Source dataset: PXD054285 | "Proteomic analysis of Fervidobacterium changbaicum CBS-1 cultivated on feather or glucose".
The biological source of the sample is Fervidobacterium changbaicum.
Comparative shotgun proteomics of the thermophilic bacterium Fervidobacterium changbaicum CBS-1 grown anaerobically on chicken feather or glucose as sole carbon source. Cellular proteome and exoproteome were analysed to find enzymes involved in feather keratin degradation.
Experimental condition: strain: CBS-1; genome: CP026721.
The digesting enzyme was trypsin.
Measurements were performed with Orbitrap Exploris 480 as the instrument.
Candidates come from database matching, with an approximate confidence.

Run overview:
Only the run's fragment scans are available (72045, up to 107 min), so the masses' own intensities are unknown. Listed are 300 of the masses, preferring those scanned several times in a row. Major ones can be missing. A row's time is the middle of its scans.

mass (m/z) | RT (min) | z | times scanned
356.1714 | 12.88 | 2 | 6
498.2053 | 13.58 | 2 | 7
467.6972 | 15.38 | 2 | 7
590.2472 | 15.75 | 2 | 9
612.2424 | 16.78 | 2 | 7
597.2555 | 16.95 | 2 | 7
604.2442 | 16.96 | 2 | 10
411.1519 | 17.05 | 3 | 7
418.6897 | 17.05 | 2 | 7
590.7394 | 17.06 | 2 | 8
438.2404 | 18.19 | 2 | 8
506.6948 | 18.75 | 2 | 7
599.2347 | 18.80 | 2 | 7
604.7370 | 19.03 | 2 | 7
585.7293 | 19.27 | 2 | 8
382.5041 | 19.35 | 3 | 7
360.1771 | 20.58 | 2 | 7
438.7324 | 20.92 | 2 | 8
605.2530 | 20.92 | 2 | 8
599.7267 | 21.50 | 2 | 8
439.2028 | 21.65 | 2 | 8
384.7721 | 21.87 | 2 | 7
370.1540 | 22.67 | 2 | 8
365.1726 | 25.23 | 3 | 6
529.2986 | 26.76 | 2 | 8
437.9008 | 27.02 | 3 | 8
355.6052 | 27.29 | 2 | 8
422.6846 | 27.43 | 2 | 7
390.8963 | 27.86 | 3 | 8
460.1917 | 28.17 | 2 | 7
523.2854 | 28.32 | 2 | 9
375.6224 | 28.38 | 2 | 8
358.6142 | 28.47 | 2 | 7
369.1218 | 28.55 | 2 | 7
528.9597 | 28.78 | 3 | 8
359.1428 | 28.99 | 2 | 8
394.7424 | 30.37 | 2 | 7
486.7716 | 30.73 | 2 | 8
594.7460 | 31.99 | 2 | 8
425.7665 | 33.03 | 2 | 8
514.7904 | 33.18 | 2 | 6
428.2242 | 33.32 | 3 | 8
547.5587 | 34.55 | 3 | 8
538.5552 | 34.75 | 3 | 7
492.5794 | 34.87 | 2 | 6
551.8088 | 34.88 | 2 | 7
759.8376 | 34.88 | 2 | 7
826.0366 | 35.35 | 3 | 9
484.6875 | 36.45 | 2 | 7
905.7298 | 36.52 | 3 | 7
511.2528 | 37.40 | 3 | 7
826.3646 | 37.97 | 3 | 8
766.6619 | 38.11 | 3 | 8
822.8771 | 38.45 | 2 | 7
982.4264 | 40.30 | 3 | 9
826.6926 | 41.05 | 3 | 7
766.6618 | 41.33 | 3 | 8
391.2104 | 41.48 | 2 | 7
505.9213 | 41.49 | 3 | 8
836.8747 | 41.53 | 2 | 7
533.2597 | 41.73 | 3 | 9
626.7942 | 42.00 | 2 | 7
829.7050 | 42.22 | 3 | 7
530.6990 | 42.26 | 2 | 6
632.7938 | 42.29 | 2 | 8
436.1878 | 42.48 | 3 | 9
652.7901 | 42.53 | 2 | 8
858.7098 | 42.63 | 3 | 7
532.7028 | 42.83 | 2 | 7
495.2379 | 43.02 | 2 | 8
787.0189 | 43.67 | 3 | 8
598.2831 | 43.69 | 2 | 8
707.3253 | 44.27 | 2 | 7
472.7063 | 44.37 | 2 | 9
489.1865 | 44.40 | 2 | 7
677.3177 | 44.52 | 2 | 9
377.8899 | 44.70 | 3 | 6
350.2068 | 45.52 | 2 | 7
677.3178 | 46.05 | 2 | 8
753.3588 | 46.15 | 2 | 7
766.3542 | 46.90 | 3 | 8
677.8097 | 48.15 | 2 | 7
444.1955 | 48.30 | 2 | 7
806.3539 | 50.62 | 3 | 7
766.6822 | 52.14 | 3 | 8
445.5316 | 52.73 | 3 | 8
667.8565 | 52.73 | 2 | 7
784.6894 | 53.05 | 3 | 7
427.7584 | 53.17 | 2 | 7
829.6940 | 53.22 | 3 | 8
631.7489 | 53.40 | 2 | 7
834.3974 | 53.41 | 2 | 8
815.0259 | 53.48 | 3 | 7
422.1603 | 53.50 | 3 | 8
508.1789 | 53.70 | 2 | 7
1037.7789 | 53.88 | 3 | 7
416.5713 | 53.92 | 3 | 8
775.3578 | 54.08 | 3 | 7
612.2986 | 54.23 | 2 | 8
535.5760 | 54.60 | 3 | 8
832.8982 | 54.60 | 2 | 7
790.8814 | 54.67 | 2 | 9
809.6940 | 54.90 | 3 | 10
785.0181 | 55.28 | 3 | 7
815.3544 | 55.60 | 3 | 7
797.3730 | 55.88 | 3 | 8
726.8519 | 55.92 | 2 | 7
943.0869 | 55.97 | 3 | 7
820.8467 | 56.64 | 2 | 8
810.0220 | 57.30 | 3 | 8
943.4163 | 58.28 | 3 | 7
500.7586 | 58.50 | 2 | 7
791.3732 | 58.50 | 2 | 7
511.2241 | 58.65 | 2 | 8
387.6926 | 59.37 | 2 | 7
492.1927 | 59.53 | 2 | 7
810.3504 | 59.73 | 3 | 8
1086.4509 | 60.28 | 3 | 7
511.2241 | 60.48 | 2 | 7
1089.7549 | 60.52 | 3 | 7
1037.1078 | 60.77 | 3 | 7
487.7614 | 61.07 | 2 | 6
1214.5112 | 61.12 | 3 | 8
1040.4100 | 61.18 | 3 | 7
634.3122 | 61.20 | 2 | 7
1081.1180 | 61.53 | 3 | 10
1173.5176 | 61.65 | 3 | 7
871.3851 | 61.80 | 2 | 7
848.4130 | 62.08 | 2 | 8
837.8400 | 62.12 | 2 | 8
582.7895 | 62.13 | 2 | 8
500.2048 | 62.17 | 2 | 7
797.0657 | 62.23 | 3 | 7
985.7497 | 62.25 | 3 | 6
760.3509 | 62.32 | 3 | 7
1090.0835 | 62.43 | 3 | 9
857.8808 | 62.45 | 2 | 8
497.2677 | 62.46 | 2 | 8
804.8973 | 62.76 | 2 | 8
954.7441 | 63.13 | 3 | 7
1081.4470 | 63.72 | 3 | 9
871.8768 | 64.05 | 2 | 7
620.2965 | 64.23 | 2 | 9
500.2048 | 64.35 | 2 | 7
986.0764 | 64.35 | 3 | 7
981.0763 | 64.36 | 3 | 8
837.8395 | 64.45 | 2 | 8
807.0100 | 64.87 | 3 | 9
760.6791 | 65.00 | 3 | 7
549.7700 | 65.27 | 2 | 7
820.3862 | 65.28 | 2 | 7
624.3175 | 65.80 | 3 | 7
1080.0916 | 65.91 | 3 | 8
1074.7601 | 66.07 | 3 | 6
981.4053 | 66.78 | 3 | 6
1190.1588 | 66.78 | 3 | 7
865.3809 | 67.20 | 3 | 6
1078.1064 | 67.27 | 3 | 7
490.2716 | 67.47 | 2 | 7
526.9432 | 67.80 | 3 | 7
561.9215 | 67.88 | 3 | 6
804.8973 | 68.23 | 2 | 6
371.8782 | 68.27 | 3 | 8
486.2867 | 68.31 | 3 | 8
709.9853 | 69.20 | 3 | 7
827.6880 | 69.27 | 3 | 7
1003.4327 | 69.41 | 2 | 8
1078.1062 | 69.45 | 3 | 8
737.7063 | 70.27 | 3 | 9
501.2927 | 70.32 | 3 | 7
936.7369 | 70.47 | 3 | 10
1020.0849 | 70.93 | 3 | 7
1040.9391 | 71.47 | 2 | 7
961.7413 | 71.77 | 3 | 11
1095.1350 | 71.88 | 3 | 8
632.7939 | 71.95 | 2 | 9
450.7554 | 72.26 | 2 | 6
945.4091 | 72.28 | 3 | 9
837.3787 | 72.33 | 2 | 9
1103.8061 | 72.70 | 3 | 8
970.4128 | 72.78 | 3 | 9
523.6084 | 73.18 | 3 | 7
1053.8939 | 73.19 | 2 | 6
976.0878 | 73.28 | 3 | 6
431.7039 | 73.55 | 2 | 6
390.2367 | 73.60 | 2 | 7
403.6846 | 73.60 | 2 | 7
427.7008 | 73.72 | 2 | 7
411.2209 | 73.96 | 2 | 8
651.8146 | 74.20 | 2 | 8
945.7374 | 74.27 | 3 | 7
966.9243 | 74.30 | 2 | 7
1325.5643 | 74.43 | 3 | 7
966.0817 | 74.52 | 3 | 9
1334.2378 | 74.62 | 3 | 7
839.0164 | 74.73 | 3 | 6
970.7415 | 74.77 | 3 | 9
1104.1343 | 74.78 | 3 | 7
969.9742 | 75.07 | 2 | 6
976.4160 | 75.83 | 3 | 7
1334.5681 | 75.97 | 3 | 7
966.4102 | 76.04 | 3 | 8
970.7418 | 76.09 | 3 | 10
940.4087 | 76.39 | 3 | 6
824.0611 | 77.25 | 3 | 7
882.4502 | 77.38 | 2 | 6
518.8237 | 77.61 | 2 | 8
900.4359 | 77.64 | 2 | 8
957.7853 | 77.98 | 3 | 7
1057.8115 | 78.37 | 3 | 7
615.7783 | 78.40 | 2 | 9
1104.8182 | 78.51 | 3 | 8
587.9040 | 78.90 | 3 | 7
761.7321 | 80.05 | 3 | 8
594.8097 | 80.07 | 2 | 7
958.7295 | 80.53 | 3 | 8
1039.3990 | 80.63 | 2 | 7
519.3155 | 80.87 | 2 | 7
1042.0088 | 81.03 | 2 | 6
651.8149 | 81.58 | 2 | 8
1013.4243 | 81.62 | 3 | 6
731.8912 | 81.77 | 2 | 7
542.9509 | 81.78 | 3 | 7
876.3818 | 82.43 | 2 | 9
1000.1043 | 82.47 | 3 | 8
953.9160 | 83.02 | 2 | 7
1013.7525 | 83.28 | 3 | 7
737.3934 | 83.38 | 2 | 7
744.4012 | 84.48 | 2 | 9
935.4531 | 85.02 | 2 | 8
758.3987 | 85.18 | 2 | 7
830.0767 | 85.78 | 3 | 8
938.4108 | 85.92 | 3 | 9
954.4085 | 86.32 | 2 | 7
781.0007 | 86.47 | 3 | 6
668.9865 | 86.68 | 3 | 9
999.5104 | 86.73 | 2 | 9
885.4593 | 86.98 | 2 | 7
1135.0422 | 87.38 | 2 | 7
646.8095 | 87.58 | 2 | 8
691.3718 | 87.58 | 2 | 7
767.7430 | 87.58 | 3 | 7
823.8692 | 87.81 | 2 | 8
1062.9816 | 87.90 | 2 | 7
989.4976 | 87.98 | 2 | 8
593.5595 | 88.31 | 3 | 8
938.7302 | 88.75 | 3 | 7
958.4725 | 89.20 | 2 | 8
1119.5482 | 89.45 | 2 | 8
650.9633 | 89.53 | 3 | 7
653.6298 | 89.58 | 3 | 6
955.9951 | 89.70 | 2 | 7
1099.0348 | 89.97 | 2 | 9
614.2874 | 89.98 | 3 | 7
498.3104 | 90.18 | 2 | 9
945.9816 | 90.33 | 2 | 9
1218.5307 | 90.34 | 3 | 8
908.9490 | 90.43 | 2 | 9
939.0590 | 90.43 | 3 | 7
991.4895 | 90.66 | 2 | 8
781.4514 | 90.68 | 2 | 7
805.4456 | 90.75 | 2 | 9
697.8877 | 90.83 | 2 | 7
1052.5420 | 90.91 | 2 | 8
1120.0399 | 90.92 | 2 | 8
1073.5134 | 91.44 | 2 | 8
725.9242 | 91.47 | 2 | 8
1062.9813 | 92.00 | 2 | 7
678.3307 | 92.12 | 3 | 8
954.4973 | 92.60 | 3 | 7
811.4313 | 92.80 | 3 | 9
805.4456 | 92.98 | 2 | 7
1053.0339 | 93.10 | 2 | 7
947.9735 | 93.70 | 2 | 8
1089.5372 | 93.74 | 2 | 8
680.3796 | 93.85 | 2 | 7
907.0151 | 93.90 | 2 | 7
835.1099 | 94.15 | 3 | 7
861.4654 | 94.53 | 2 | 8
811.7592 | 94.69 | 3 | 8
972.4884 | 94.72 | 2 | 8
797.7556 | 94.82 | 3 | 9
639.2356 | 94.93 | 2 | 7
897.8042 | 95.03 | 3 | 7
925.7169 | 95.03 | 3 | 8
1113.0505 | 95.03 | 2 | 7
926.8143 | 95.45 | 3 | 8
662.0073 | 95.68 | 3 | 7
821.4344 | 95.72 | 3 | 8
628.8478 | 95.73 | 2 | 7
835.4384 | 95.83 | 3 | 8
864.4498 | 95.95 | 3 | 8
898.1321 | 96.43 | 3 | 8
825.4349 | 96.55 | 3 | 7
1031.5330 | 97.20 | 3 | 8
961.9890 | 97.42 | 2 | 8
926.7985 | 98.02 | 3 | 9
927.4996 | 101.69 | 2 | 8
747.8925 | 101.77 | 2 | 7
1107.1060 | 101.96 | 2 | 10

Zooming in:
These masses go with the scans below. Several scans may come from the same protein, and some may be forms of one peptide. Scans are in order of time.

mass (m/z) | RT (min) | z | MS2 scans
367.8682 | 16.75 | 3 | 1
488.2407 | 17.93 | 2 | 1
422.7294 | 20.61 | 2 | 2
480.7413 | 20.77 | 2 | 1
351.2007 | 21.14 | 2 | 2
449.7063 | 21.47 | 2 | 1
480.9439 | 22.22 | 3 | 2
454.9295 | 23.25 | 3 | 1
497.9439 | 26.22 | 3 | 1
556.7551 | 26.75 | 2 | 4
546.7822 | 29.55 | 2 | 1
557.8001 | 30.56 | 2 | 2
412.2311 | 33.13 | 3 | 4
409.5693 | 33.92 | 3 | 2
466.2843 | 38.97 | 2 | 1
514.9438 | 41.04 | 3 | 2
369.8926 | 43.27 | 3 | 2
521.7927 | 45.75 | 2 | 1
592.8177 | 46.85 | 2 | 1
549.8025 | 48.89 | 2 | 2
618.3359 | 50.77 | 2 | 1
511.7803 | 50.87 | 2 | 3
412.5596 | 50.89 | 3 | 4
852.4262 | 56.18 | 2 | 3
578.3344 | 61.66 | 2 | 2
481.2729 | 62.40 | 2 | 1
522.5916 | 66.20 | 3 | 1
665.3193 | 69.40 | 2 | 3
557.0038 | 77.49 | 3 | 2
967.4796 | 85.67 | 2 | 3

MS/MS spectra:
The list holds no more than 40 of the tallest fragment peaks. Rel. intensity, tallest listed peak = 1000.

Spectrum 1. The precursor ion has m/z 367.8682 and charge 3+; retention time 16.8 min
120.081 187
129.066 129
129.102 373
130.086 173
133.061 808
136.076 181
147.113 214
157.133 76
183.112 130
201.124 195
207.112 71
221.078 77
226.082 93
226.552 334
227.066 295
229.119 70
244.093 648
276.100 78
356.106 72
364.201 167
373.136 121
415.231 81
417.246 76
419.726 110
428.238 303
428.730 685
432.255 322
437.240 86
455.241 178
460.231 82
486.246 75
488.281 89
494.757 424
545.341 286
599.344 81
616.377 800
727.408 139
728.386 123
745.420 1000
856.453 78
Ion assignments: 129.102 (y1-H2O+), 130.086 (y1-NH3+), 147.113 (y1+), 201.124 (a2+), 229.119 (b2+), 244.093 (DQ internal), 373.136 (DQE internal), 415.231 (y3-NH3+), 428.238 (y7-H2O++), 428.730 (y7-NH3++), 432.255 (y3+), 437.240 (y7++), 486.246 (y8-NH3++), 494.757 (y8++), 545.341 (y4+), 616.377 (y5+), 727.408 (y6-H2O+), 745.420 (y6+), 856.453 (y7-NH3+)
Ranking:
1) IDQEAIREK (99%)
Protein: LuxR family transcriptional regulator (CBS1_07530, A0ABX5QSV3)

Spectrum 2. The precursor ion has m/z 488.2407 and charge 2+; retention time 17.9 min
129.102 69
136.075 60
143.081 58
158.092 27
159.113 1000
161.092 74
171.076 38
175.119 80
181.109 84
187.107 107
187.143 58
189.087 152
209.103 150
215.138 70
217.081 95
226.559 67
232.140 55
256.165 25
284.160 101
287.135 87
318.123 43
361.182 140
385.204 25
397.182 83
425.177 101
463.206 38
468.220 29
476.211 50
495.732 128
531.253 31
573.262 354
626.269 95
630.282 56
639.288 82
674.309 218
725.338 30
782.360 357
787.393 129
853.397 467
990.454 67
Ion assignments: 158.092 (y1-NH3+), 161.092 (a2+), 171.076 (b2-H2O+), 175.119 (y1+), 189.087 (b2+), 232.140 (y2+), 284.160 (b3-H2O+), 287.135 (y5++), 361.182 (y3+), 385.204 (b4-H2O+), 476.211 (y4+), 573.262 (y5+), 674.309 (y6+), 787.393 (y7+)
Ranking:
1) STITPDEGR (99%)
Protein: LuxR family transcriptional regulator (CBS1_07530, A0ABX5QSV3)

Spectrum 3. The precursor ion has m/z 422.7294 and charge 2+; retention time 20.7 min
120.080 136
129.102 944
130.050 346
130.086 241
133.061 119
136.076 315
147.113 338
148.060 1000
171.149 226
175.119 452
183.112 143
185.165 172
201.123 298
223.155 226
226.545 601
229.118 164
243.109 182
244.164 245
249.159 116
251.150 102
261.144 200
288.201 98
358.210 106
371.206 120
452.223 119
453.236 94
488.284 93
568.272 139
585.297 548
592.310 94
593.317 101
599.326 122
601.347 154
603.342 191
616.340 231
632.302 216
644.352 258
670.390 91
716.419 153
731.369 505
Against scan 1, this peptide measures about 257.14 Da lighter. The peaks in common include that scan's b2+. Shifted by that mass: scan 1's y3+ to 175.119 (y1+ here), y4+ to 288.201 (y2+ here), y6+ to 488.284 (y4+ here).
Ion assignments: 175.119 (y1+), 201.123 (a2+), 229.118 (b2+), 288.201 (y2+), 488.284 (y4+), 616.340 (y5+), 731.369 (y6+)
Ranking:
1) IDQEAIR (98%)
Protein: LuxR family transcriptional regulator (CBS1_07530, A0ABX5QSV3)

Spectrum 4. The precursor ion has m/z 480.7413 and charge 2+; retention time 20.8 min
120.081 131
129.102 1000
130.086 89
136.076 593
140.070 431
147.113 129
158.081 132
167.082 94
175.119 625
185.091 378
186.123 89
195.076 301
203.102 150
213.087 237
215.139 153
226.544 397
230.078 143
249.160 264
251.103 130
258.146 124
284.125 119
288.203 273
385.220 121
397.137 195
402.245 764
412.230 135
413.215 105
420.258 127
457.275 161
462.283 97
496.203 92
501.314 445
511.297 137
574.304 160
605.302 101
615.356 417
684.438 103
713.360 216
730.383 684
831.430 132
Ion assignments: 175.119 (y1+), 203.102 (a2+), 213.087 (b2-H2O+), 288.203 (y2+), 385.220 (y3-NH3+), 402.245 (y3+), 501.314 (y4+), 615.356 (y5+), 713.360 (y6-NH3+), 730.383 (y6+), 831.430 (y7+)
Ranking:
1) ETDNVNLR (99%)
Protein: LuxR family transcriptional regulator (CBS1_07530, A0ABX5QSV3)

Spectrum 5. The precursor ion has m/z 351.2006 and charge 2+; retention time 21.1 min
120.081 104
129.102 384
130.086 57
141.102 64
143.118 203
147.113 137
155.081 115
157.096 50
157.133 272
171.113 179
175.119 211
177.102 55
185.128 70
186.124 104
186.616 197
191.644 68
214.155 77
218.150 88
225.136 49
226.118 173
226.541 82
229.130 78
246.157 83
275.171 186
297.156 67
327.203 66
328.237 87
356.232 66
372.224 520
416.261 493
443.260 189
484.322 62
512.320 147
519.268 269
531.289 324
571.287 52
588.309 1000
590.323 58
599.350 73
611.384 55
Ion assignments: 143.118 (a2+), 171.113 (b2+), 175.119 (y1+), 229.130 (y2-NH3+), 246.157 (y2+), 416.261 (y4+), 531.289 (y5+), 571.287 (y6-NH3+), 588.309 (y6+)
Ranking:
1) LGDGIAR (99%)
Protein: LuxR family transcriptional regulator (CBS1_07530, A0ABX5QSV3)

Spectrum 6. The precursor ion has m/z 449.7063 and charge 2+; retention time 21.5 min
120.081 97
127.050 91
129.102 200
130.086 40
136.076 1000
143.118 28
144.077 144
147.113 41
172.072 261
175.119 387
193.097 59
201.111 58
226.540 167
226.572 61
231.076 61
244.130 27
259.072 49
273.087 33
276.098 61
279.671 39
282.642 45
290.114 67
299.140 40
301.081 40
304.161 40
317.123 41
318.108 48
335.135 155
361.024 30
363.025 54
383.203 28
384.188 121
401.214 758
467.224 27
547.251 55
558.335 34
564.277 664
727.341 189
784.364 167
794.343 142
Ion assignments: 136.076 (imm. Y), 144.077 (a2+), 172.072 (b2+), 175.119 (y1+), 282.642 (y4++), 304.161 (y2+), 317.123 (b3-H2O+), 318.108 (b3-NH3+), 335.135 (b3+), 383.203 (y3-H2O+), 384.188 (y3-NH3+), 401.214 (y3+), 547.251 (y4-NH3+), 564.277 (y4+), 727.341 (y5+), 784.364 (y6+)
Ranking:
1) NGYYPER (99%)
Protein: LuxR family transcriptional regulator (CBS1_07530, A0ABX5QSV3)

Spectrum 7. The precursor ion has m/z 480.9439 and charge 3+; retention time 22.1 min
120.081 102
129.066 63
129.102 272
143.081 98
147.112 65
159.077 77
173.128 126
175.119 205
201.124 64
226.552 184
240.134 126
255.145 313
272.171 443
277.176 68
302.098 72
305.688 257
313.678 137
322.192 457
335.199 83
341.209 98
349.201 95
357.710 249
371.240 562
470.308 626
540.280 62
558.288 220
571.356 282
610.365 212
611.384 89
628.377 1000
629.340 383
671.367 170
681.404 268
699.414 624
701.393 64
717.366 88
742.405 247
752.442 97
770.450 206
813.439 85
Ion assignments: 129.066 (AG internal), 129.102 (b2++), 143.081 (AA internal), 159.077 (GT internal), 173.128 (TV-CO internal), 175.119 (y1+), 201.124 (TV internal), 255.145 (y2-NH3+), 272.171 (y2+), 277.176 (y5-H2O++), 302.098 (DGE internal), 305.688 (y6-H2O++), 341.209 (y7-H2O++), 371.240 (y3+), 470.308 (y4+), 540.280 (b5-H2O+), 558.288 (b5+), 571.356 (y5+), 610.365 (y6-H2O+), 628.377 (y6+), 671.367 (b6+), 681.404 (y7-H2O+), 699.414 (y7+), 742.405 (b7+), 752.442 (y8-H2O+), 770.450 (y8+), 813.439 (b8+)
Ranking:
1) KKDGEIAAGTVVPR (50%)
2) KKDGELAAGTVVPR (50%)
Protein: LuxR family transcriptional regulator (CBS1_07530, A0ABX5QSV3)

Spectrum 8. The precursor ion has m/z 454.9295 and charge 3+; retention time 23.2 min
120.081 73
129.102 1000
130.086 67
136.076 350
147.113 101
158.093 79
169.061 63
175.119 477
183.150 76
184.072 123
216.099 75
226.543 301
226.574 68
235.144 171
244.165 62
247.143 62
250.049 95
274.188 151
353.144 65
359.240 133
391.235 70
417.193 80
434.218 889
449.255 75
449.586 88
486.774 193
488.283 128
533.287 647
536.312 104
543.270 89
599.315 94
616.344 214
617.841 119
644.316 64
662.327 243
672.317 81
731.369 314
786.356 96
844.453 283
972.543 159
Relative to scan 3, the neutral mass is about 518.32 Da heavier. Shared peaks include that scan's y1+, y4+, y5+ and y6+.
Ion assignments: 136.076 (imm. Y), 158.093 (y1-NH3+), 175.119 (y1+), 359.240 (y3+), 391.235 (b3+), 449.255 (precursor-NH3+++), 449.586 (precursor-NH3+++ isotope), 486.774 (y8++), 488.283 (y4+), 536.312 (y9++), 599.315 (y5-NH3+), 616.344 (y5+), 617.841 (y10++), 731.369 (y6+), 844.453 (y7+), 972.543 (y8+)
Ranking:
1) KYVKIDQEAIR (99%)
Protein: LuxR family transcriptional regulator (CBS1_07530, A0ABX5QSV3)

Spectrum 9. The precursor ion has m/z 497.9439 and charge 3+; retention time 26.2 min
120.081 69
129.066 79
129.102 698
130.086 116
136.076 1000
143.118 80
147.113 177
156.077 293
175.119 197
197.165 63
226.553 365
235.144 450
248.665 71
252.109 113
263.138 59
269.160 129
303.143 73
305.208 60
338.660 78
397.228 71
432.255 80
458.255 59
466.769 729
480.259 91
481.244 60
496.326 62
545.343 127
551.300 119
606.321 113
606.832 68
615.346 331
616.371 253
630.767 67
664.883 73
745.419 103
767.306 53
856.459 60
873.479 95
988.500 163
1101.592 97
Against scan 1, this peptide measures about 390.23 Da heavier. Recurring here: scan 1's y1+, y3+, y4+, y5+ and y6+.
Ion assignments: 129.102 (y1-H2O+), 130.086 (y1-NH3+), 136.076 (imm. Y), 147.113 (y1+), 235.144 (a2+), 263.138 (b2+), 432.255 (y3+), 545.343 (y4+), 551.300 (y9++), 606.832 (y10-NH3++), 615.346 (y10++), 616.371 (y5+), 664.883 (y11++), 745.419 (y6+), 856.459 (y7-NH3+), 873.479 (y7+), 988.500 (y8+), 1101.592 (y9+)
Ranking:
1) YVKIDQEAIREK (99%)
Protein: LuxR family transcriptional regulator (CBS1_07530, A0ABX5QSV3)

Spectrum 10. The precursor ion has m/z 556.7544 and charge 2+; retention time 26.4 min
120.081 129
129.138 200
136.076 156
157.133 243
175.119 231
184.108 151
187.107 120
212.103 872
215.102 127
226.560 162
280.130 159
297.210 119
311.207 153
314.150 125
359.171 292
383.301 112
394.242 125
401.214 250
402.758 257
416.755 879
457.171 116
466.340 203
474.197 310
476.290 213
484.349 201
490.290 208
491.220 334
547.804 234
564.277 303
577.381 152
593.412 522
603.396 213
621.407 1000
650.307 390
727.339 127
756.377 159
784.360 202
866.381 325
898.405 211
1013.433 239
Against scan 6, the neutral mass is about 214.10 Da heavier. Recurring here: that scan's y1+, y3+, y4+, y5+ and y6+.
Ion assignments: 136.076 (imm. Y), 175.119 (y1+), 187.107 (a2+), 215.102 (b2+), 401.214 (y3+), 564.277 (y4+), 727.339 (y5+), 784.360 (y6+), 898.405 (y7+), 1013.433 (y8+)
Ranking:
1) VDNGYYPER (99%)
Protein: LuxR family transcriptional regulator (CBS1_07530, A0ABX5QSV3)

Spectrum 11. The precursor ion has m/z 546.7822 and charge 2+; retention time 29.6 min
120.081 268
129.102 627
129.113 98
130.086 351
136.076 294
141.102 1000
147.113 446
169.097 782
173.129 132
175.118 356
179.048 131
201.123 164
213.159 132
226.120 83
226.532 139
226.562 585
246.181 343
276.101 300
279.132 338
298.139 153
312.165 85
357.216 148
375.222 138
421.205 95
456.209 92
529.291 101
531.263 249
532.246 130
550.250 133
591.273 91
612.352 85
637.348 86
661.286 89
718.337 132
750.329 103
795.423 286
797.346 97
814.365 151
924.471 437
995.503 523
Ion assignments: 129.102 (y1-H2O+), 130.086 (y1-NH3+), 136.076 (imm. Y), 141.102 (a2+), 147.113 (y1+), 169.097 (b2+), 246.181 (y2+), 298.139 (b3+), 357.216 (y3-H2O+), 375.222 (y3+), 421.205 (GTYV internal), 456.209 (b5+), 637.348 (y5+), 718.337 (b7+), 795.423 (y7+), 924.471 (y8+), 995.503 (y9+)
Ranking:
1) PAEGTYVEVK (99%)
Protein: LuxR family transcriptional regulator (CBS1_07530, A0ABX5QSV3)

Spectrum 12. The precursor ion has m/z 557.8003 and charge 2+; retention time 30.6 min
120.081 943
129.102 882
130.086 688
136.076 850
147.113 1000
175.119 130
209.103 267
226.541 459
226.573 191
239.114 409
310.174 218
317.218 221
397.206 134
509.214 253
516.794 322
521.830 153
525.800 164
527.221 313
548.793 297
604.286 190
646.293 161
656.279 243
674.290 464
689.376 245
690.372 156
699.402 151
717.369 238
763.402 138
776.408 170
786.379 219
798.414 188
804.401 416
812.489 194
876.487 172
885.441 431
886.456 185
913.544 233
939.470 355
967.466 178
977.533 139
Ion assignments: 129.102 (y1-H2O+), 130.086 (y1-NH3+), 147.113 (y1+), 239.114 (b2+), 317.218 (y3+), 525.800 (precursor-CH4SO++), 548.793 (precursor-H2O++), 699.402 (y7-CH4SO+), 763.402 (y7+), 812.489 (y8-CH4SO+), 876.487 (y8+), 977.533 (y9+)
Ranking:
1) HTLLAM(ox)DGIK (99%)
Protein: LuxR family transcriptional regulator (CBS1_07530, A0ABX5QSV3)

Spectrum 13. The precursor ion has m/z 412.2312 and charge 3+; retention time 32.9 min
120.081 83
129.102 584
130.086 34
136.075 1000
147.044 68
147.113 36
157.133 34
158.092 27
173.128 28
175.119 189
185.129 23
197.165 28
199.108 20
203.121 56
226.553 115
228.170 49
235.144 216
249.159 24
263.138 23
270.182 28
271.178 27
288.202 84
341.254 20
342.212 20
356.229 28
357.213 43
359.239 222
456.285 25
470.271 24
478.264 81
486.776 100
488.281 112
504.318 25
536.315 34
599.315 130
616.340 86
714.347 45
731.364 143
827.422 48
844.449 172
Against scan 8, the neutral mass is about 128.09 Da lighter. Recurring here: that scan's y1+, y3+, y4+, y5+, y6+, y7+, y8++ and y9++. Moved by the same mass: that scan's b3+ to 263.138 (b2+ here).
Ion assignments: 136.075 (imm. Y), 157.133 (AI-CO internal), 158.092 (y1-NH3+), 175.119 (y1+), 185.129 (AI internal), 228.170 (VK internal), 235.144 (a2+), 263.138 (b2+), 271.178 (y2-NH3+), 288.202 (y2+), 341.254 (VKI internal), 342.212 (y3-NH3+), 357.213 (KID internal), 359.239 (y3+), 470.271 (y4-H2O+), 478.264 (y8-NH3++), 486.776 (y8++), 488.281 (y4+), 504.318 (b4+), 536.315 (y9++), 599.315 (y5-NH3+), 616.340 (y5+), 714.347 (y6-NH3+), 731.364 (y6+), 827.422 (y7-NH3+), 844.449 (y7+)
Ranking:
1) YVKIDQEAIR (99%)
Protein: LuxR family transcriptional regulator (CBS1_07530, A0ABX5QSV3)

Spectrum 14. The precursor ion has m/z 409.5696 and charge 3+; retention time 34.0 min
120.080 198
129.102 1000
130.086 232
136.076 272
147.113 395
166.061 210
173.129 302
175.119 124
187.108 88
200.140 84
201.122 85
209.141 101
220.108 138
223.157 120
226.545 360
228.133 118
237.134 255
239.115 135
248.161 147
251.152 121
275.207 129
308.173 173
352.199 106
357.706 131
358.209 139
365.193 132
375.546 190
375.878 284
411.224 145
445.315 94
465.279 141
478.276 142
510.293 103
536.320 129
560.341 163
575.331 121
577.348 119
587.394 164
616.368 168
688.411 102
Ion assignments: 129.102 (y1-H2O+), 130.086 (y1-NH3+), 147.113 (y1+), 223.157 (y4++), 239.115 (b2+), 275.207 (y2+), 352.199 (b3+), 445.315 (y4+), 465.279 (b4+), 536.320 (b5+), 560.341 (y5+)
Ranking:
1) HTLLAMDGIKK (99%)
Protein: LuxR family transcriptional regulator (CBS1_07530, A0ABX5QSV3)

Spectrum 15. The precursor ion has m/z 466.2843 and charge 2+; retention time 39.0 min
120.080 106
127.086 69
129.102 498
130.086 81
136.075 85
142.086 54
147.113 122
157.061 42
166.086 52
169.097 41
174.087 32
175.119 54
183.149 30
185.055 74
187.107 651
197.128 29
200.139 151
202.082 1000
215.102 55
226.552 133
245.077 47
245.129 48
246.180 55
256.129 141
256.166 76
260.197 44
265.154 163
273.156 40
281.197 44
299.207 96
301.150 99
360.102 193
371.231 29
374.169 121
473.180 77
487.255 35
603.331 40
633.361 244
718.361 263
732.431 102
Ion assignments: 120.080 (imm. F), 129.102 (y1-H2O+), 130.086 (y1-NH3+), 147.113 (y1+), 200.139 (b2+), 260.197 (y2+), 281.197 (b3-H2O+), 299.207 (b3+), 371.231 (y3-H2O+), 633.361 (y5+), 732.431 (y6+)
Ranking:
1) AKVPFEIK (95%)
Protein: LuxR family transcriptional regulator (CBS1_07530, A0ABX5QSV3)

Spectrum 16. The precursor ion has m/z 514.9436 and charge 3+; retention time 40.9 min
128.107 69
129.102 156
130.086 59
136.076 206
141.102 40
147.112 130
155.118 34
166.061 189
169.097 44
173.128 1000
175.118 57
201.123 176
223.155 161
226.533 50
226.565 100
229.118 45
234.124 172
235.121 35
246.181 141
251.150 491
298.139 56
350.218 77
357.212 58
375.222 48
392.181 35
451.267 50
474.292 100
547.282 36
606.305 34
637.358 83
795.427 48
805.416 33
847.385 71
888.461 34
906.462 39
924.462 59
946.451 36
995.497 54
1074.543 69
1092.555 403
Against scan 11, the neutral mass is about 450.26 Da heavier. Recurring here: scan 11's y1+, y2+, y3+, y5+, y7+, y8+ and y9+. Shifted by that mass: scan 11's b5+ to 906.462 (b9+ here).
Ion assignments: 129.102 (y1-H2O+), 130.086 (y1-NH3+), 136.076 (imm. Y), 141.102 (PA-CO internal), 147.112 (y1+), 169.097 (PA internal), 173.128 (a2+), 201.123 (b2+), 223.155 (LH-CO internal), 229.118 (VE internal), 246.181 (y2+), 251.150 (LH internal), 298.139 (PAE internal), 350.218 (VLH internal), 357.212 (y3-H2O+), 375.222 (y3+), 392.181 (YVE internal), 451.267 (b4+), 474.292 (y4+), 606.305 (y11-H2O++), 637.358 (y5+), 795.427 (y7+), 805.416 (b8+), 888.461 (b9-H2O+), 906.462 (b9+), 924.462 (y8+), 995.497 (y9+), 1074.543 (y10-H2O+), 1092.555 (y10+)
Ranking:
1) TVLHPAEGTYVEVK (99%)
Protein: LuxR family transcriptional regulator (CBS1_07530, A0ABX5QSV3)

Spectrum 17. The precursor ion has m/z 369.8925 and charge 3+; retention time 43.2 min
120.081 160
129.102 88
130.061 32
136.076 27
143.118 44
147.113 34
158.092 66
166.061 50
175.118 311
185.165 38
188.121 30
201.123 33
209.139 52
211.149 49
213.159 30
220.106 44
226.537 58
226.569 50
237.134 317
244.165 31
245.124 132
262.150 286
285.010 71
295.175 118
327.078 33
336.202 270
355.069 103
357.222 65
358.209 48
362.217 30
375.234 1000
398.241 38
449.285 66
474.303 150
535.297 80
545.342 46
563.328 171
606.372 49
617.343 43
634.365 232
Ion assignments: 158.092 (y1-NH3+), 175.118 (y1+), 185.165 (VL-CO internal), 188.121 (y3++), 201.123 (LS internal), 209.139 (a2+), 213.159 (VL internal), 237.134 (b2+), 245.124 (y2-NH3+), 262.150 (y2+), 336.202 (b3+), 357.222 (y3-H2O+), 358.209 (y3-NH3+), 375.234 (y3+), 398.241 (VLNA internal), 449.285 (b4+), 474.303 (y4+), 545.342 (y5+), 563.328 (b5+), 606.372 (a6+), 617.343 (b6-NH3+), 634.365 (b6+)
Ranking:
1) VHVLNAVLSR (99%)
Protein: LuxR family transcriptional regulator (CBS1_07530, A0ABX5QSV3)

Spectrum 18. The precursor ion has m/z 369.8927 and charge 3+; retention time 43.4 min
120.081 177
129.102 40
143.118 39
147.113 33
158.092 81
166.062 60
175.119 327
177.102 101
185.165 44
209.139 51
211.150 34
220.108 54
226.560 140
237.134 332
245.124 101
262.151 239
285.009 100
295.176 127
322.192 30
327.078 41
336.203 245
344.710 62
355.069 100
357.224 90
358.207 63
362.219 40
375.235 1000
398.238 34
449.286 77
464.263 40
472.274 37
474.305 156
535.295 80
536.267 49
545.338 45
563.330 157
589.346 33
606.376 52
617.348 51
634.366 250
Same precursor as scan 17 and at about the same time. Shared peaks include scan 17's b4+, b5+, b6+, y1+, y2+, y3+, y4+ and y5+.
Ion assignments: 158.092 (y1-NH3+), 175.119 (y1+), 209.139 (a2+), 237.134 (b2+), 245.124 (y2-NH3+), 262.151 (y2+), 336.203 (b3+), 357.224 (y3-H2O+), 358.207 (y3-NH3+), 375.235 (y3+), 398.238 (VLNA internal), 449.286 (b4+), 464.263 (HVLN internal), 474.305 (y4+), 545.338 (y5+), 563.330 (b5+), 606.376 (a6+), 634.366 (b6+)
Ranking:
1) VHVLNAVLSR (99%)
Protein: LuxR family transcriptional regulator (CBS1_07530, A0ABX5QSV3)

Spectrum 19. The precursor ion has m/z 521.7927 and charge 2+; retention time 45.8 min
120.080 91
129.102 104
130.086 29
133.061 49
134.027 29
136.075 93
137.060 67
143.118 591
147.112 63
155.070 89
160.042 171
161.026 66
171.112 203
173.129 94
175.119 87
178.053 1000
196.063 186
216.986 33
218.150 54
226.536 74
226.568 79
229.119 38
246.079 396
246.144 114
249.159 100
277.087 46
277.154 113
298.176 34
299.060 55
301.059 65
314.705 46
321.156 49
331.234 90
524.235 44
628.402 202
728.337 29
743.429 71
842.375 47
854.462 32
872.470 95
Ion assignments: 129.102 (y1-H2O+), 130.086 (y1-NH3+), 143.118 (a2+), 147.112 (y1+), 171.112 (b2+), 218.150 (y2+), 298.176 (PTV internal), 314.705 (y6++), 331.234 (y3+), 628.402 (y6+), 743.429 (y7+), 854.462 (y8-H2O+), 872.470 (y8+)
Ranking:
1) GLEDPTVIAK (99%)
Protein: LuxR family transcriptional regulator (CBS1_07530, A0ABX5QSV3)

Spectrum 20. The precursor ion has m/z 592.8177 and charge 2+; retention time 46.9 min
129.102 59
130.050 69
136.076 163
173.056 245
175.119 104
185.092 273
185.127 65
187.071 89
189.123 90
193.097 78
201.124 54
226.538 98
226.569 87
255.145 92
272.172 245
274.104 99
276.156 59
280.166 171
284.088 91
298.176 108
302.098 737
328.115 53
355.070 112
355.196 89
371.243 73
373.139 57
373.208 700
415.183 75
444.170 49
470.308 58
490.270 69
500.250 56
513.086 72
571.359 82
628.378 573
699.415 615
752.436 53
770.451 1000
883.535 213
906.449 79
Ion assignments: 173.056 (b2+), 175.119 (y1+), 185.127 (IA internal), 187.071 (GE internal), 201.124 (TV internal), 255.145 (y2-NH3+), 272.172 (y2+), 274.104 (a3+), 284.088 (b3-H2O+), 302.098 (b3+), 371.243 (y3+), 415.183 (b4+), 470.308 (y4+), 571.359 (y5+), 628.378 (y6+), 699.415 (y7+), 752.436 (y8-H2O+), 770.451 (y8+), 883.535 (y9+)
Ranking:
1) DGEIAAGTVVPR (50%)
2) DGELAAGTVVPR (50%)
Protein: LuxR family transcriptional regulator (CBS1_07530, A0ABX5QSV3)

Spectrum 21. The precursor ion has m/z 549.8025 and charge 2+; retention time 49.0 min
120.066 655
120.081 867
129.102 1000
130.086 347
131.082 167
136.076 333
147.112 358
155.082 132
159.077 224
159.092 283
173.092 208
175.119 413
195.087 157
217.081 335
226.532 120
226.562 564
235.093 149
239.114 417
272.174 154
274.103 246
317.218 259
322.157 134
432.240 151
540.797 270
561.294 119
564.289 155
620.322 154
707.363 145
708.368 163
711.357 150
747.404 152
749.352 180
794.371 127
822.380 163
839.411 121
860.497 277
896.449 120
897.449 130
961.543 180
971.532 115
Against scan 12, the neutral mass is about 16.00 Da lighter. Recurring here: scan 12's b2+, y1+ and y3+. Moved by the same mass: that scan's y7+ to 747.404, y8+ to 860.497, y9+ to 961.543.
Ion assignments: 129.102 (y1-H2O+), 130.086 (y1-NH3+), 147.112 (y1+), 239.114 (b2+), 317.218 (y3+), 432.240 (y4+), 540.797 (precursor-H2O++), 747.404 (y7+), 839.411 (b8+), 860.497 (y8+), 961.543 (y9+)
Ranking:
1) HTLLAMDGIK (99%)
Protein: LuxR family transcriptional regulator (CBS1_07530, A0ABX5QSV3)

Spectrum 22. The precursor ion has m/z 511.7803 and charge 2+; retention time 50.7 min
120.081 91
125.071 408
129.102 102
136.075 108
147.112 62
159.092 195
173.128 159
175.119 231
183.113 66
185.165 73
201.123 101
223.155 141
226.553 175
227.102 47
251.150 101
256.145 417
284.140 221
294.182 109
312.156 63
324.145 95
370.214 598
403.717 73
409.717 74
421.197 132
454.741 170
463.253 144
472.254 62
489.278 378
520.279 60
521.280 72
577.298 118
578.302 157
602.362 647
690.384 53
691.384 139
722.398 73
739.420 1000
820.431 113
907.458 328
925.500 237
Ion assignments: 159.092 (imm. W), 173.128 (SI-CO internal), 175.119 (y1+), 183.113 (SI-H2O internal), 201.123 (SI internal), 223.155 (HI-CO internal), 251.150 (HI internal), 256.145 (a2+), 284.140 (b2+), 324.145 (WH internal), 370.214 (y6++), 421.197 (b3+), 454.741 (y7-NH3++), 463.253 (y7++), 472.254 (y4-NH3+), 489.278 (y4+), 602.362 (y5+), 722.398 (y6-NH3+), 739.420 (y6+), 925.500 (y7+)
Ranking:
1) PWHINSIR (99%)
Protein: LuxR family transcriptional regulator (CBS1_07530, A0ABX5QSV3)

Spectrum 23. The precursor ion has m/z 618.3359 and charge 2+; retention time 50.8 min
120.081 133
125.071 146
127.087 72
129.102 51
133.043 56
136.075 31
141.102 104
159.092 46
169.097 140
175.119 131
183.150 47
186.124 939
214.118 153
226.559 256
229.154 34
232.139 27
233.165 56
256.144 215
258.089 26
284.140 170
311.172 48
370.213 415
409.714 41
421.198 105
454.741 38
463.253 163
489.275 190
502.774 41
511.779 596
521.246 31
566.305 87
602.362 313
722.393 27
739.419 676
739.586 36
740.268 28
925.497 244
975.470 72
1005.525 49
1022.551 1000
Relative to scan 22, this peptide measures about 213.11 Da heavier. Recurring here: scan 22's y1+, y4+, y5+, y6+, y6++, y7+ and y7++.
Ion assignments: 159.092 (imm. W), 175.119 (y1+), 186.124 (a2+), 214.118 (b2+), 256.144 (PW-CO internal), 284.140 (PW internal), 311.172 (b3+), 370.213 (y6++), 421.198 (PWH internal), 454.741 (y7-NH3++), 463.253 (y7++), 489.275 (y4+), 502.774 (y8-H2O++), 511.779 (y8++), 602.362 (y5+), 722.393 (y6-NH3+), 739.419 (y6+), 925.497 (y7+), 1005.525 (y8-NH3+), 1022.551 (y8+)
Ranking:
1) NVPWHINSIR (99%)
Protein: LuxR family transcriptional regulator (CBS1_07530, A0ABX5QSV3)

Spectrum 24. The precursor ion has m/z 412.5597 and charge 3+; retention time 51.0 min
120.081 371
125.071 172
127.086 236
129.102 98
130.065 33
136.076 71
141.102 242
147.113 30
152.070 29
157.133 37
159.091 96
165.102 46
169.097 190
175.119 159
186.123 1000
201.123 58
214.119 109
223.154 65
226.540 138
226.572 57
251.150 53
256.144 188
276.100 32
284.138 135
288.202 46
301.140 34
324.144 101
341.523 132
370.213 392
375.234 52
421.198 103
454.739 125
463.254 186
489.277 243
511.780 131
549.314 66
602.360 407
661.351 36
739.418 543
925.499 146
Same neutral mass as scan 23, in a different charge state and at about the same time. The peaks in common include that scan's y1+, y4+, y5+, y6+, y6++, y7+, y7++ and y8++.
Ion assignments: 159.091 (imm. W), 175.119 (y1+), 186.123 (a2+), 201.123 (SI internal), 214.119 (b2+), 223.154 (HI-CO internal), 251.150 (HI internal), 256.144 (PW-CO internal), 284.138 (PW internal), 288.202 (y2+), 324.144 (WH internal), 341.523 (y8+++), 370.213 (y6++), 375.234 (y3+), 421.198 (PWH internal), 454.739 (y7-NH3++), 463.254 (y7++), 489.277 (y4+), 511.780 (y8++), 602.360 (y5+), 739.418 (y6+), 925.499 (y7+)
Ranking:
1) NVPWHINSIR (99%)
Protein: LuxR family transcriptional regulator (CBS1_07530, A0ABX5QSV3)

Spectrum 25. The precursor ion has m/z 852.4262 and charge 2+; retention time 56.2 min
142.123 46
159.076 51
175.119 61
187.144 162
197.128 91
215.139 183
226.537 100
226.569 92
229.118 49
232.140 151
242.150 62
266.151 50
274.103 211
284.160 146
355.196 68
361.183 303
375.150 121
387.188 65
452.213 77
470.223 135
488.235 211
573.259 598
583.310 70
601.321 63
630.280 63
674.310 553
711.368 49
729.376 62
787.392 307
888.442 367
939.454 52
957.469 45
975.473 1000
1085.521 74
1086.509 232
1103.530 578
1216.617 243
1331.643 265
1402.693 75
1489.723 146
Relative to scan 2, the neutral mass is about 728.37 Da heavier. Shared peaks include that scan's y1+, y2+, y3+, y5+, y6+ and y7+.
Ion assignments: 159.076 (SA internal), 175.119 (y1+), 187.144 (a2+), 197.128 (b2-H2O+), 215.139 (b2+), 229.118 (DL internal), 232.140 (y2+), 242.150 (LQ internal), 274.103 (SAD internal), 284.160 (b3-H2O+), 355.196 (b4-H2O+), 361.183 (y3+), 375.150 (TSAD internal), 387.188 (SADL internal), 470.223 (b5-H2O+), 488.235 (b5+), 573.259 (y5+), 583.310 (b6-H2O+), 601.321 (b6+), 674.310 (y6+), 711.368 (b7-H2O+), 729.376 (b7+), 787.392 (y7+), 888.442 (y8+), 957.469 (y9-H2O+), 975.473 (y9+), 1085.521 (y10-H2O+), 1086.509 (y10-NH3+), 1103.530 (y10+), 1216.617 (y11+), 1331.643 (y12+), 1402.693 (y13+), 1489.723 (y14+)
Ranking:
1) LTSADLQSTITPDEGR (99%)
Protein: LuxR family transcriptional regulator (CBS1_07530, A0ABX5QSV3)

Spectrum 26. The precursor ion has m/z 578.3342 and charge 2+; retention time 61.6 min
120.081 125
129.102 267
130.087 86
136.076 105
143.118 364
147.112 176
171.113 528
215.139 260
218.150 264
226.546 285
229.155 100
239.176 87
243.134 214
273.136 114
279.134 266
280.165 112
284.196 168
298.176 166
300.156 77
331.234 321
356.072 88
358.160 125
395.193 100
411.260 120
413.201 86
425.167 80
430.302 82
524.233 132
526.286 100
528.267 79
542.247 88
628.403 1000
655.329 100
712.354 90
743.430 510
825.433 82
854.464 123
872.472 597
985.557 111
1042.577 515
Against scan 19, this peptide measures about 113.08 Da heavier. The peaks in common include that scan's y1+, y2+, y3+, y6+, y7+ and y8+. Shifted by that mass: that scan's b2+ to 284.196 (b3+ here).
Ion assignments: 129.102 (y1-H2O+), 130.087 (y1-NH3+), 143.118 (a2+), 147.112 (y1+), 171.113 (b2+), 215.139 (LE-CO internal), 218.150 (y2+), 243.134 (LE internal), 280.165 (PTV-H2O internal), 284.196 (b3+), 298.176 (PTV internal), 300.156 (GLE internal), 331.234 (y3+), 358.160 (LED internal), 411.260 (PTVI internal), 413.201 (DPTV internal), 430.302 (y4+), 528.267 (b5+), 628.403 (y6+), 743.430 (y7+), 825.433 (b8+), 854.464 (y8-H2O+), 872.472 (y8+), 985.557 (y9+), 1042.577 (y10+)
Ranking:
1) LGLEDPTVIAK (99%)
Protein: LuxR family transcriptional regulator (CBS1_07530, A0ABX5QSV3)

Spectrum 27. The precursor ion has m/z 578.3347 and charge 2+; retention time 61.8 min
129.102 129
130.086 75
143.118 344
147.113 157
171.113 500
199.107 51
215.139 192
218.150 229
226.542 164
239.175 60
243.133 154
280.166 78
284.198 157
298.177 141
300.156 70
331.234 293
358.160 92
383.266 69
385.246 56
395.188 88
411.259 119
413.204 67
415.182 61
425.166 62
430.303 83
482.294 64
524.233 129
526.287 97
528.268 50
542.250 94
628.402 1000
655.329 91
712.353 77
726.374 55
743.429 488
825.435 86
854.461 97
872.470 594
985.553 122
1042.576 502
The same precursor as scan 26 and at about the same time. Recurring here: scan 26's y2+, y3+, y4+, y6+, y7+, y8+, y9+ and y10+.
Ion assignments: 129.102 (y1-H2O+), 130.086 (y1-NH3+), 143.118 (a2+), 147.113 (y1+), 171.113 (b2+), 199.107 (PT internal), 215.139 (LE-CO internal), 218.150 (y2+), 243.133 (LE internal), 280.166 (PTV-H2O internal), 284.198 (b3+), 298.177 (PTV internal), 300.156 (GLE internal), 331.234 (y3+), 358.160 (LED internal), 385.246 (TVIA internal), 411.259 (PTVI internal), 413.204 (DPTV internal), 415.182 (GLED internal), 430.303 (y4+), 482.294 (PTVIA internal), 528.268 (b5+), 628.402 (y6+), 726.374 (b7+), 743.429 (y7+), 825.435 (b8+), 854.461 (y8-H2O+), 872.470 (y8+), 985.553 (y9+), 1042.576 (y10+)
Ranking:
1) LGLEDPTVIAK (99%)
Protein: LuxR family transcriptional regulator (CBS1_07530, A0ABX5QSV3)

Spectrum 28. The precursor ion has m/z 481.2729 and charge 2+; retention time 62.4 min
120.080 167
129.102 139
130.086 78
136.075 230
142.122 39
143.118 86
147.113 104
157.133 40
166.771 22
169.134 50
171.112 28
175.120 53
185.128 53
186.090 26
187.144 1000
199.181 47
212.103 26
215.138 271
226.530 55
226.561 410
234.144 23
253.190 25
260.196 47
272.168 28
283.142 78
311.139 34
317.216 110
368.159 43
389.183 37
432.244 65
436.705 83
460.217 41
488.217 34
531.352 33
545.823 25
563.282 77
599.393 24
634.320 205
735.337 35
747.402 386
Relative to scan 21, the neutral mass is about 137.06 Da lighter. Shared peaks include that scan's y1+, y3+, y4+ and y7+.
Ion assignments: 129.102 (y1-H2O+), 130.086 (y1-NH3+), 143.118 (GI-CO internal), 147.113 (y1+), 157.133 (LA-CO internal), 171.112 (GI internal), 185.128 (LA internal), 187.144 (a2+), 215.138 (b2+), 260.196 (y2+), 317.216 (y3+), 432.244 (y4+), 563.282 (y5+), 634.320 (y6+), 747.402 (y7+)
Ranking:
1) TLLAMDGIK (99%)
Protein: LuxR family transcriptional regulator (CBS1_07530, A0ABX5QSV3)

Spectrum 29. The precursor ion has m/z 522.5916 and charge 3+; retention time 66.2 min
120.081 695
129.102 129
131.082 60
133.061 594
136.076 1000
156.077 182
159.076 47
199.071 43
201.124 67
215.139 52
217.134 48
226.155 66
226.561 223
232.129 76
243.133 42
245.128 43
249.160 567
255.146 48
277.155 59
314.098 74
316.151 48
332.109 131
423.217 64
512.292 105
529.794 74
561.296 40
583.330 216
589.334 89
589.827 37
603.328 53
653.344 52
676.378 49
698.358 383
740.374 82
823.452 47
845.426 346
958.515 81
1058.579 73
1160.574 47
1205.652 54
Ion assignments: 120.081 (imm. F), 136.076 (imm. Y), 156.077 (y1+), 215.139 (IE-CO internal), 243.133 (IE internal), 249.160 (a2+), 255.146 (y2+), 277.155 (b2+), 314.098 (ESD-H2O internal), 316.151 (SDL internal), 332.109 (ESD internal), 423.217 (y7++), 512.292 (y4+), 583.330 (y5+), 698.358 (y6+), 845.426 (y7+), 958.515 (y8+), 1160.574 (y10+)
Ranking:
1) YIESDLFDATRVH (99%)
Protein: LuxR family transcriptional regulator (CBS1_07530, A0ABX5QSV3)

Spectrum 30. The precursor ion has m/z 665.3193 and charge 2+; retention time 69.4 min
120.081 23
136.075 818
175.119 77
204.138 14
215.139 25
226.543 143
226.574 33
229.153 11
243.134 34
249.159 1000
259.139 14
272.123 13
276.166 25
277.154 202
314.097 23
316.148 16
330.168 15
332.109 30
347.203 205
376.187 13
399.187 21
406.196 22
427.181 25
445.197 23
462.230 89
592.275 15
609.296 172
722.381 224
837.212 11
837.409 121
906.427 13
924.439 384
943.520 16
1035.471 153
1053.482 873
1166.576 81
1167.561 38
Relative to scan 29, this peptide measures about 236.13 Da lighter. The peaks in common include scan 29's b2+. Shifted by that mass: that scan's y4+ to 276.166 (y2+ here), y5+ to 347.203 (y3+ here), y6+ to 462.230 (y4+ here), y7+ to 609.296 (y5+ here), y8+ to 722.381 (y6+ here).
Ion assignments: 120.081 (imm. F), 136.075 (imm. Y), 175.119 (y1+), 215.139 (IE-CO internal), 243.134 (IE internal), 249.159 (a2+), 259.139 (y2-NH3+), 276.166 (y2+), 277.154 (b2+), 314.097 (ESD-H2O internal), 316.148 (SDL internal), 330.168 (IES internal), 332.109 (ESD internal), 347.203 (y3+), 376.187 (DLF internal), 406.196 (b3+), 462.230 (y4+), 592.275 (y5-NH3+), 609.296 (y5+), 722.381 (y6+), 837.409 (y7+), 906.427 (y8-H2O+), 924.439 (y8+), 1035.471 (y9-H2O+), 1053.482 (y9+), 1166.576 (y10+)
Ranking:
1) YIESDLFDATR (99%)
Protein: LuxR family transcriptional regulator (CBS1_07530, A0ABX5QSV3)

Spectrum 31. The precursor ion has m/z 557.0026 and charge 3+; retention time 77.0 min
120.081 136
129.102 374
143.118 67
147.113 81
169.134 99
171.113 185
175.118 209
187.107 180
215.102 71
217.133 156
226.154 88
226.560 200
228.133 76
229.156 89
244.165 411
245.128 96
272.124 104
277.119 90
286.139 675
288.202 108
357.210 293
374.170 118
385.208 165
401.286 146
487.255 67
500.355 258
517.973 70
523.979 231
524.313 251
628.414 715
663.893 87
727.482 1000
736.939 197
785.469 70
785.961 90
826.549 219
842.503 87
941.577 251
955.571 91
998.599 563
Ion assignments: 120.081 (imm. F), 129.102 (y1-H2O+), 147.113 (y1+), 169.134 (a2+), 226.154 (y2-H2O+), 244.165 (y2+), 374.170 (PFE internal), 487.255 (PFEI internal), 523.979 (y13+++), 524.313 (y13+++ isotope), 727.482 (y6+), 736.939 (y12++), 785.469 (y13++), 842.503 (y7+), 955.571 (y8+)
Ranking:
1) VPFEIKIDELKLPK (99%)
Protein: LuxR family transcriptional regulator (CBS1_07530, A0ABX5QSV3)
Likely co-fragmented peptide: LGDVVQVLIR, 2+, precursor 556.35. Ions: 171.113 (b2+), 175.118 (y1+), 286.139 (b3+), 288.202 (y2+), 385.208 (b4+), 401.286 (y3+), 500.355 (y4+), 628.414 (y5+), 826.549 (y7+), 941.577 (y8+), 998.599 (y9+)

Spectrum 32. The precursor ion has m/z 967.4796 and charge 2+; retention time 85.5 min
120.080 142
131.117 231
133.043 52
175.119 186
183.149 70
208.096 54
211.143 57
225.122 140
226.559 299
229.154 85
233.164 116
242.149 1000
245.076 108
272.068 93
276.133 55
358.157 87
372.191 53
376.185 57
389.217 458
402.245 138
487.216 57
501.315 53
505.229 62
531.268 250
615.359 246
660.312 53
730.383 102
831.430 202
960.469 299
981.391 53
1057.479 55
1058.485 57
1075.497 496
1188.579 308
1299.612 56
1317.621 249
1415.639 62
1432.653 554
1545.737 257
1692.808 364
Relative to scan 4, the neutral mass is about 973.48 Da heavier. The peaks in common include that scan's y1+, y3+, y4+, y5+, y6+ and y7+.
Ion assignments: 120.080 (imm. F), 175.119 (y1+), 225.122 (b2-NH3+), 242.149 (b2+), 245.076 (DE internal), 276.133 (QF internal), 358.157 (IDE internal), 372.191 (b3-NH3+), 376.185 (FID internal), 389.217 (b3+), 402.245 (y3+), 501.315 (y4+), 505.229 (FIDE internal), 615.359 (y5+), 730.383 (y6+), 831.430 (y7+), 960.469 (y8+), 1057.479 (y9-H2O+), 1058.485 (y9-H2O+ isotope), 1075.497 (y9+), 1188.579 (y10+), 1299.612 (y11-H2O+), 1317.621 (y11+), 1415.639 (b12-H2O+), 1432.653 (y12+), 1545.737 (y13+), 1692.808 (y14+)
Ranking:
1) IQFIDELDETDNVNLR (99%)
Protein: LuxR family transcriptional regulator (CBS1_07530, A0ABX5QSV3)

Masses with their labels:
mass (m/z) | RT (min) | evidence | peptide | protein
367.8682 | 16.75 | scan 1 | IDQEAIREK | LuxR family transcriptional regulator (A0ABX5QSV3)
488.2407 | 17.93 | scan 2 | STITPDEGR | LuxR family transcriptional regulator (A0ABX5QSV3)
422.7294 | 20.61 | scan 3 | IDQEAIR | LuxR family transcriptional regulator (A0ABX5QSV3)
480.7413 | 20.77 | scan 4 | ETDNVNLR | LuxR family transcriptional regulator (A0ABX5QSV3)
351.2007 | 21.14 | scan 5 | LGDGIAR | LuxR family transcriptional regulator (A0ABX5QSV3)
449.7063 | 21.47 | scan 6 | NGYYPER | LuxR family transcriptional regulator (A0ABX5QSV3)
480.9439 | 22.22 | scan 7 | KKDGEIAAGTVVPR (I or L uncertain) | LuxR family transcriptional regulator (A0ABX5QSV3)
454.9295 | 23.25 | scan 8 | KYVKIDQEAIR | LuxR family transcriptional regulator (A0ABX5QSV3)
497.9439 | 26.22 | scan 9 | YVKIDQEAIREK | LuxR family transcriptional regulator (A0ABX5QSV3)
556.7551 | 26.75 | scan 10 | VDNGYYPER | LuxR family transcriptional regulator (A0ABX5QSV3)
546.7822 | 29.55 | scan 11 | PAEGTYVEVK | LuxR family transcriptional regulator (A0ABX5QSV3)
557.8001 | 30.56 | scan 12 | HTLLAM(ox)DGIK | LuxR family transcriptional regulator (A0ABX5QSV3)
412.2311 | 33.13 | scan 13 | YVKIDQEAIR | LuxR family transcriptional regulator (A0ABX5QSV3)
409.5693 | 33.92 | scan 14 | HTLLAMDGIKK | LuxR family transcriptional regulator (A0ABX5QSV3)
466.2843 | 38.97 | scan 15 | AKVPFEIK | LuxR family transcriptional regulator (A0ABX5QSV3)
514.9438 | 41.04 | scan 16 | TVLHPAEGTYVEVK | LuxR family transcriptional regulator (A0ABX5QSV3)
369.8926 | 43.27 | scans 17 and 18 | VHVLNAVLSR | LuxR family transcriptional regulator (A0ABX5QSV3)
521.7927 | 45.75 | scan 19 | GLEDPTVIAK | LuxR family transcriptional regulator (A0ABX5QSV3)
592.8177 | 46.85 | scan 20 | DGEIAAGTVVPR (I or L uncertain) | LuxR family transcriptional regulator (A0ABX5QSV3)
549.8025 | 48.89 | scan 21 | HTLLAMDGIK | LuxR family transcriptional regulator (A0ABX5QSV3)
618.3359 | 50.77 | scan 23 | NVPWHINSIR | LuxR family transcriptional regulator (A0ABX5QSV3)
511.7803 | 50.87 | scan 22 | PWHINSIR | LuxR family transcriptional regulator (A0ABX5QSV3)
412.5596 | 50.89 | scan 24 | NVPWHINSIR | LuxR family transcriptional regulator (A0ABX5QSV3)
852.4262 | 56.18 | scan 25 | LTSADLQSTITPDEGR | LuxR family transcriptional regulator (A0ABX5QSV3)
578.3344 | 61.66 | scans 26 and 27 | LGLEDPTVIAK | LuxR family transcriptional regulator (A0ABX5QSV3)
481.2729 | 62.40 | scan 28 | TLLAMDGIK | LuxR family transcriptional regulator (A0ABX5QSV3)
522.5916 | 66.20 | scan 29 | YIESDLFDATRVH | LuxR family transcriptional regulator (A0ABX5QSV3)
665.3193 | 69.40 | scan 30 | YIESDLFDATR | LuxR family transcriptional regulator (A0ABX5QSV3)
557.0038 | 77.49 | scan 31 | VPFEIKIDELKLPK | LuxR family transcriptional regulator (A0ABX5QSV3)
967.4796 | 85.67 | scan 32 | IQFIDELDETDNVNLR | LuxR family transcriptional regulator (A0ABX5QSV3)

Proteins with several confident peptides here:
- Scans 1, 2, 3, 4, 5, 6, 7, 8, 9, 10, 11, 12, 13, 14, 15, 16, 17, 18, 19, 20, 21, 22, 23, 24, 25, 26, 27, 28, 29, 30, 31 and 32: 28 peptides of LuxR family transcriptional regulator (CBS1_07530, A0ABX5QSV3). These scans cover residues 299-345, 352-374, 405-434, 473-488 and 537-577 of its 732 residues.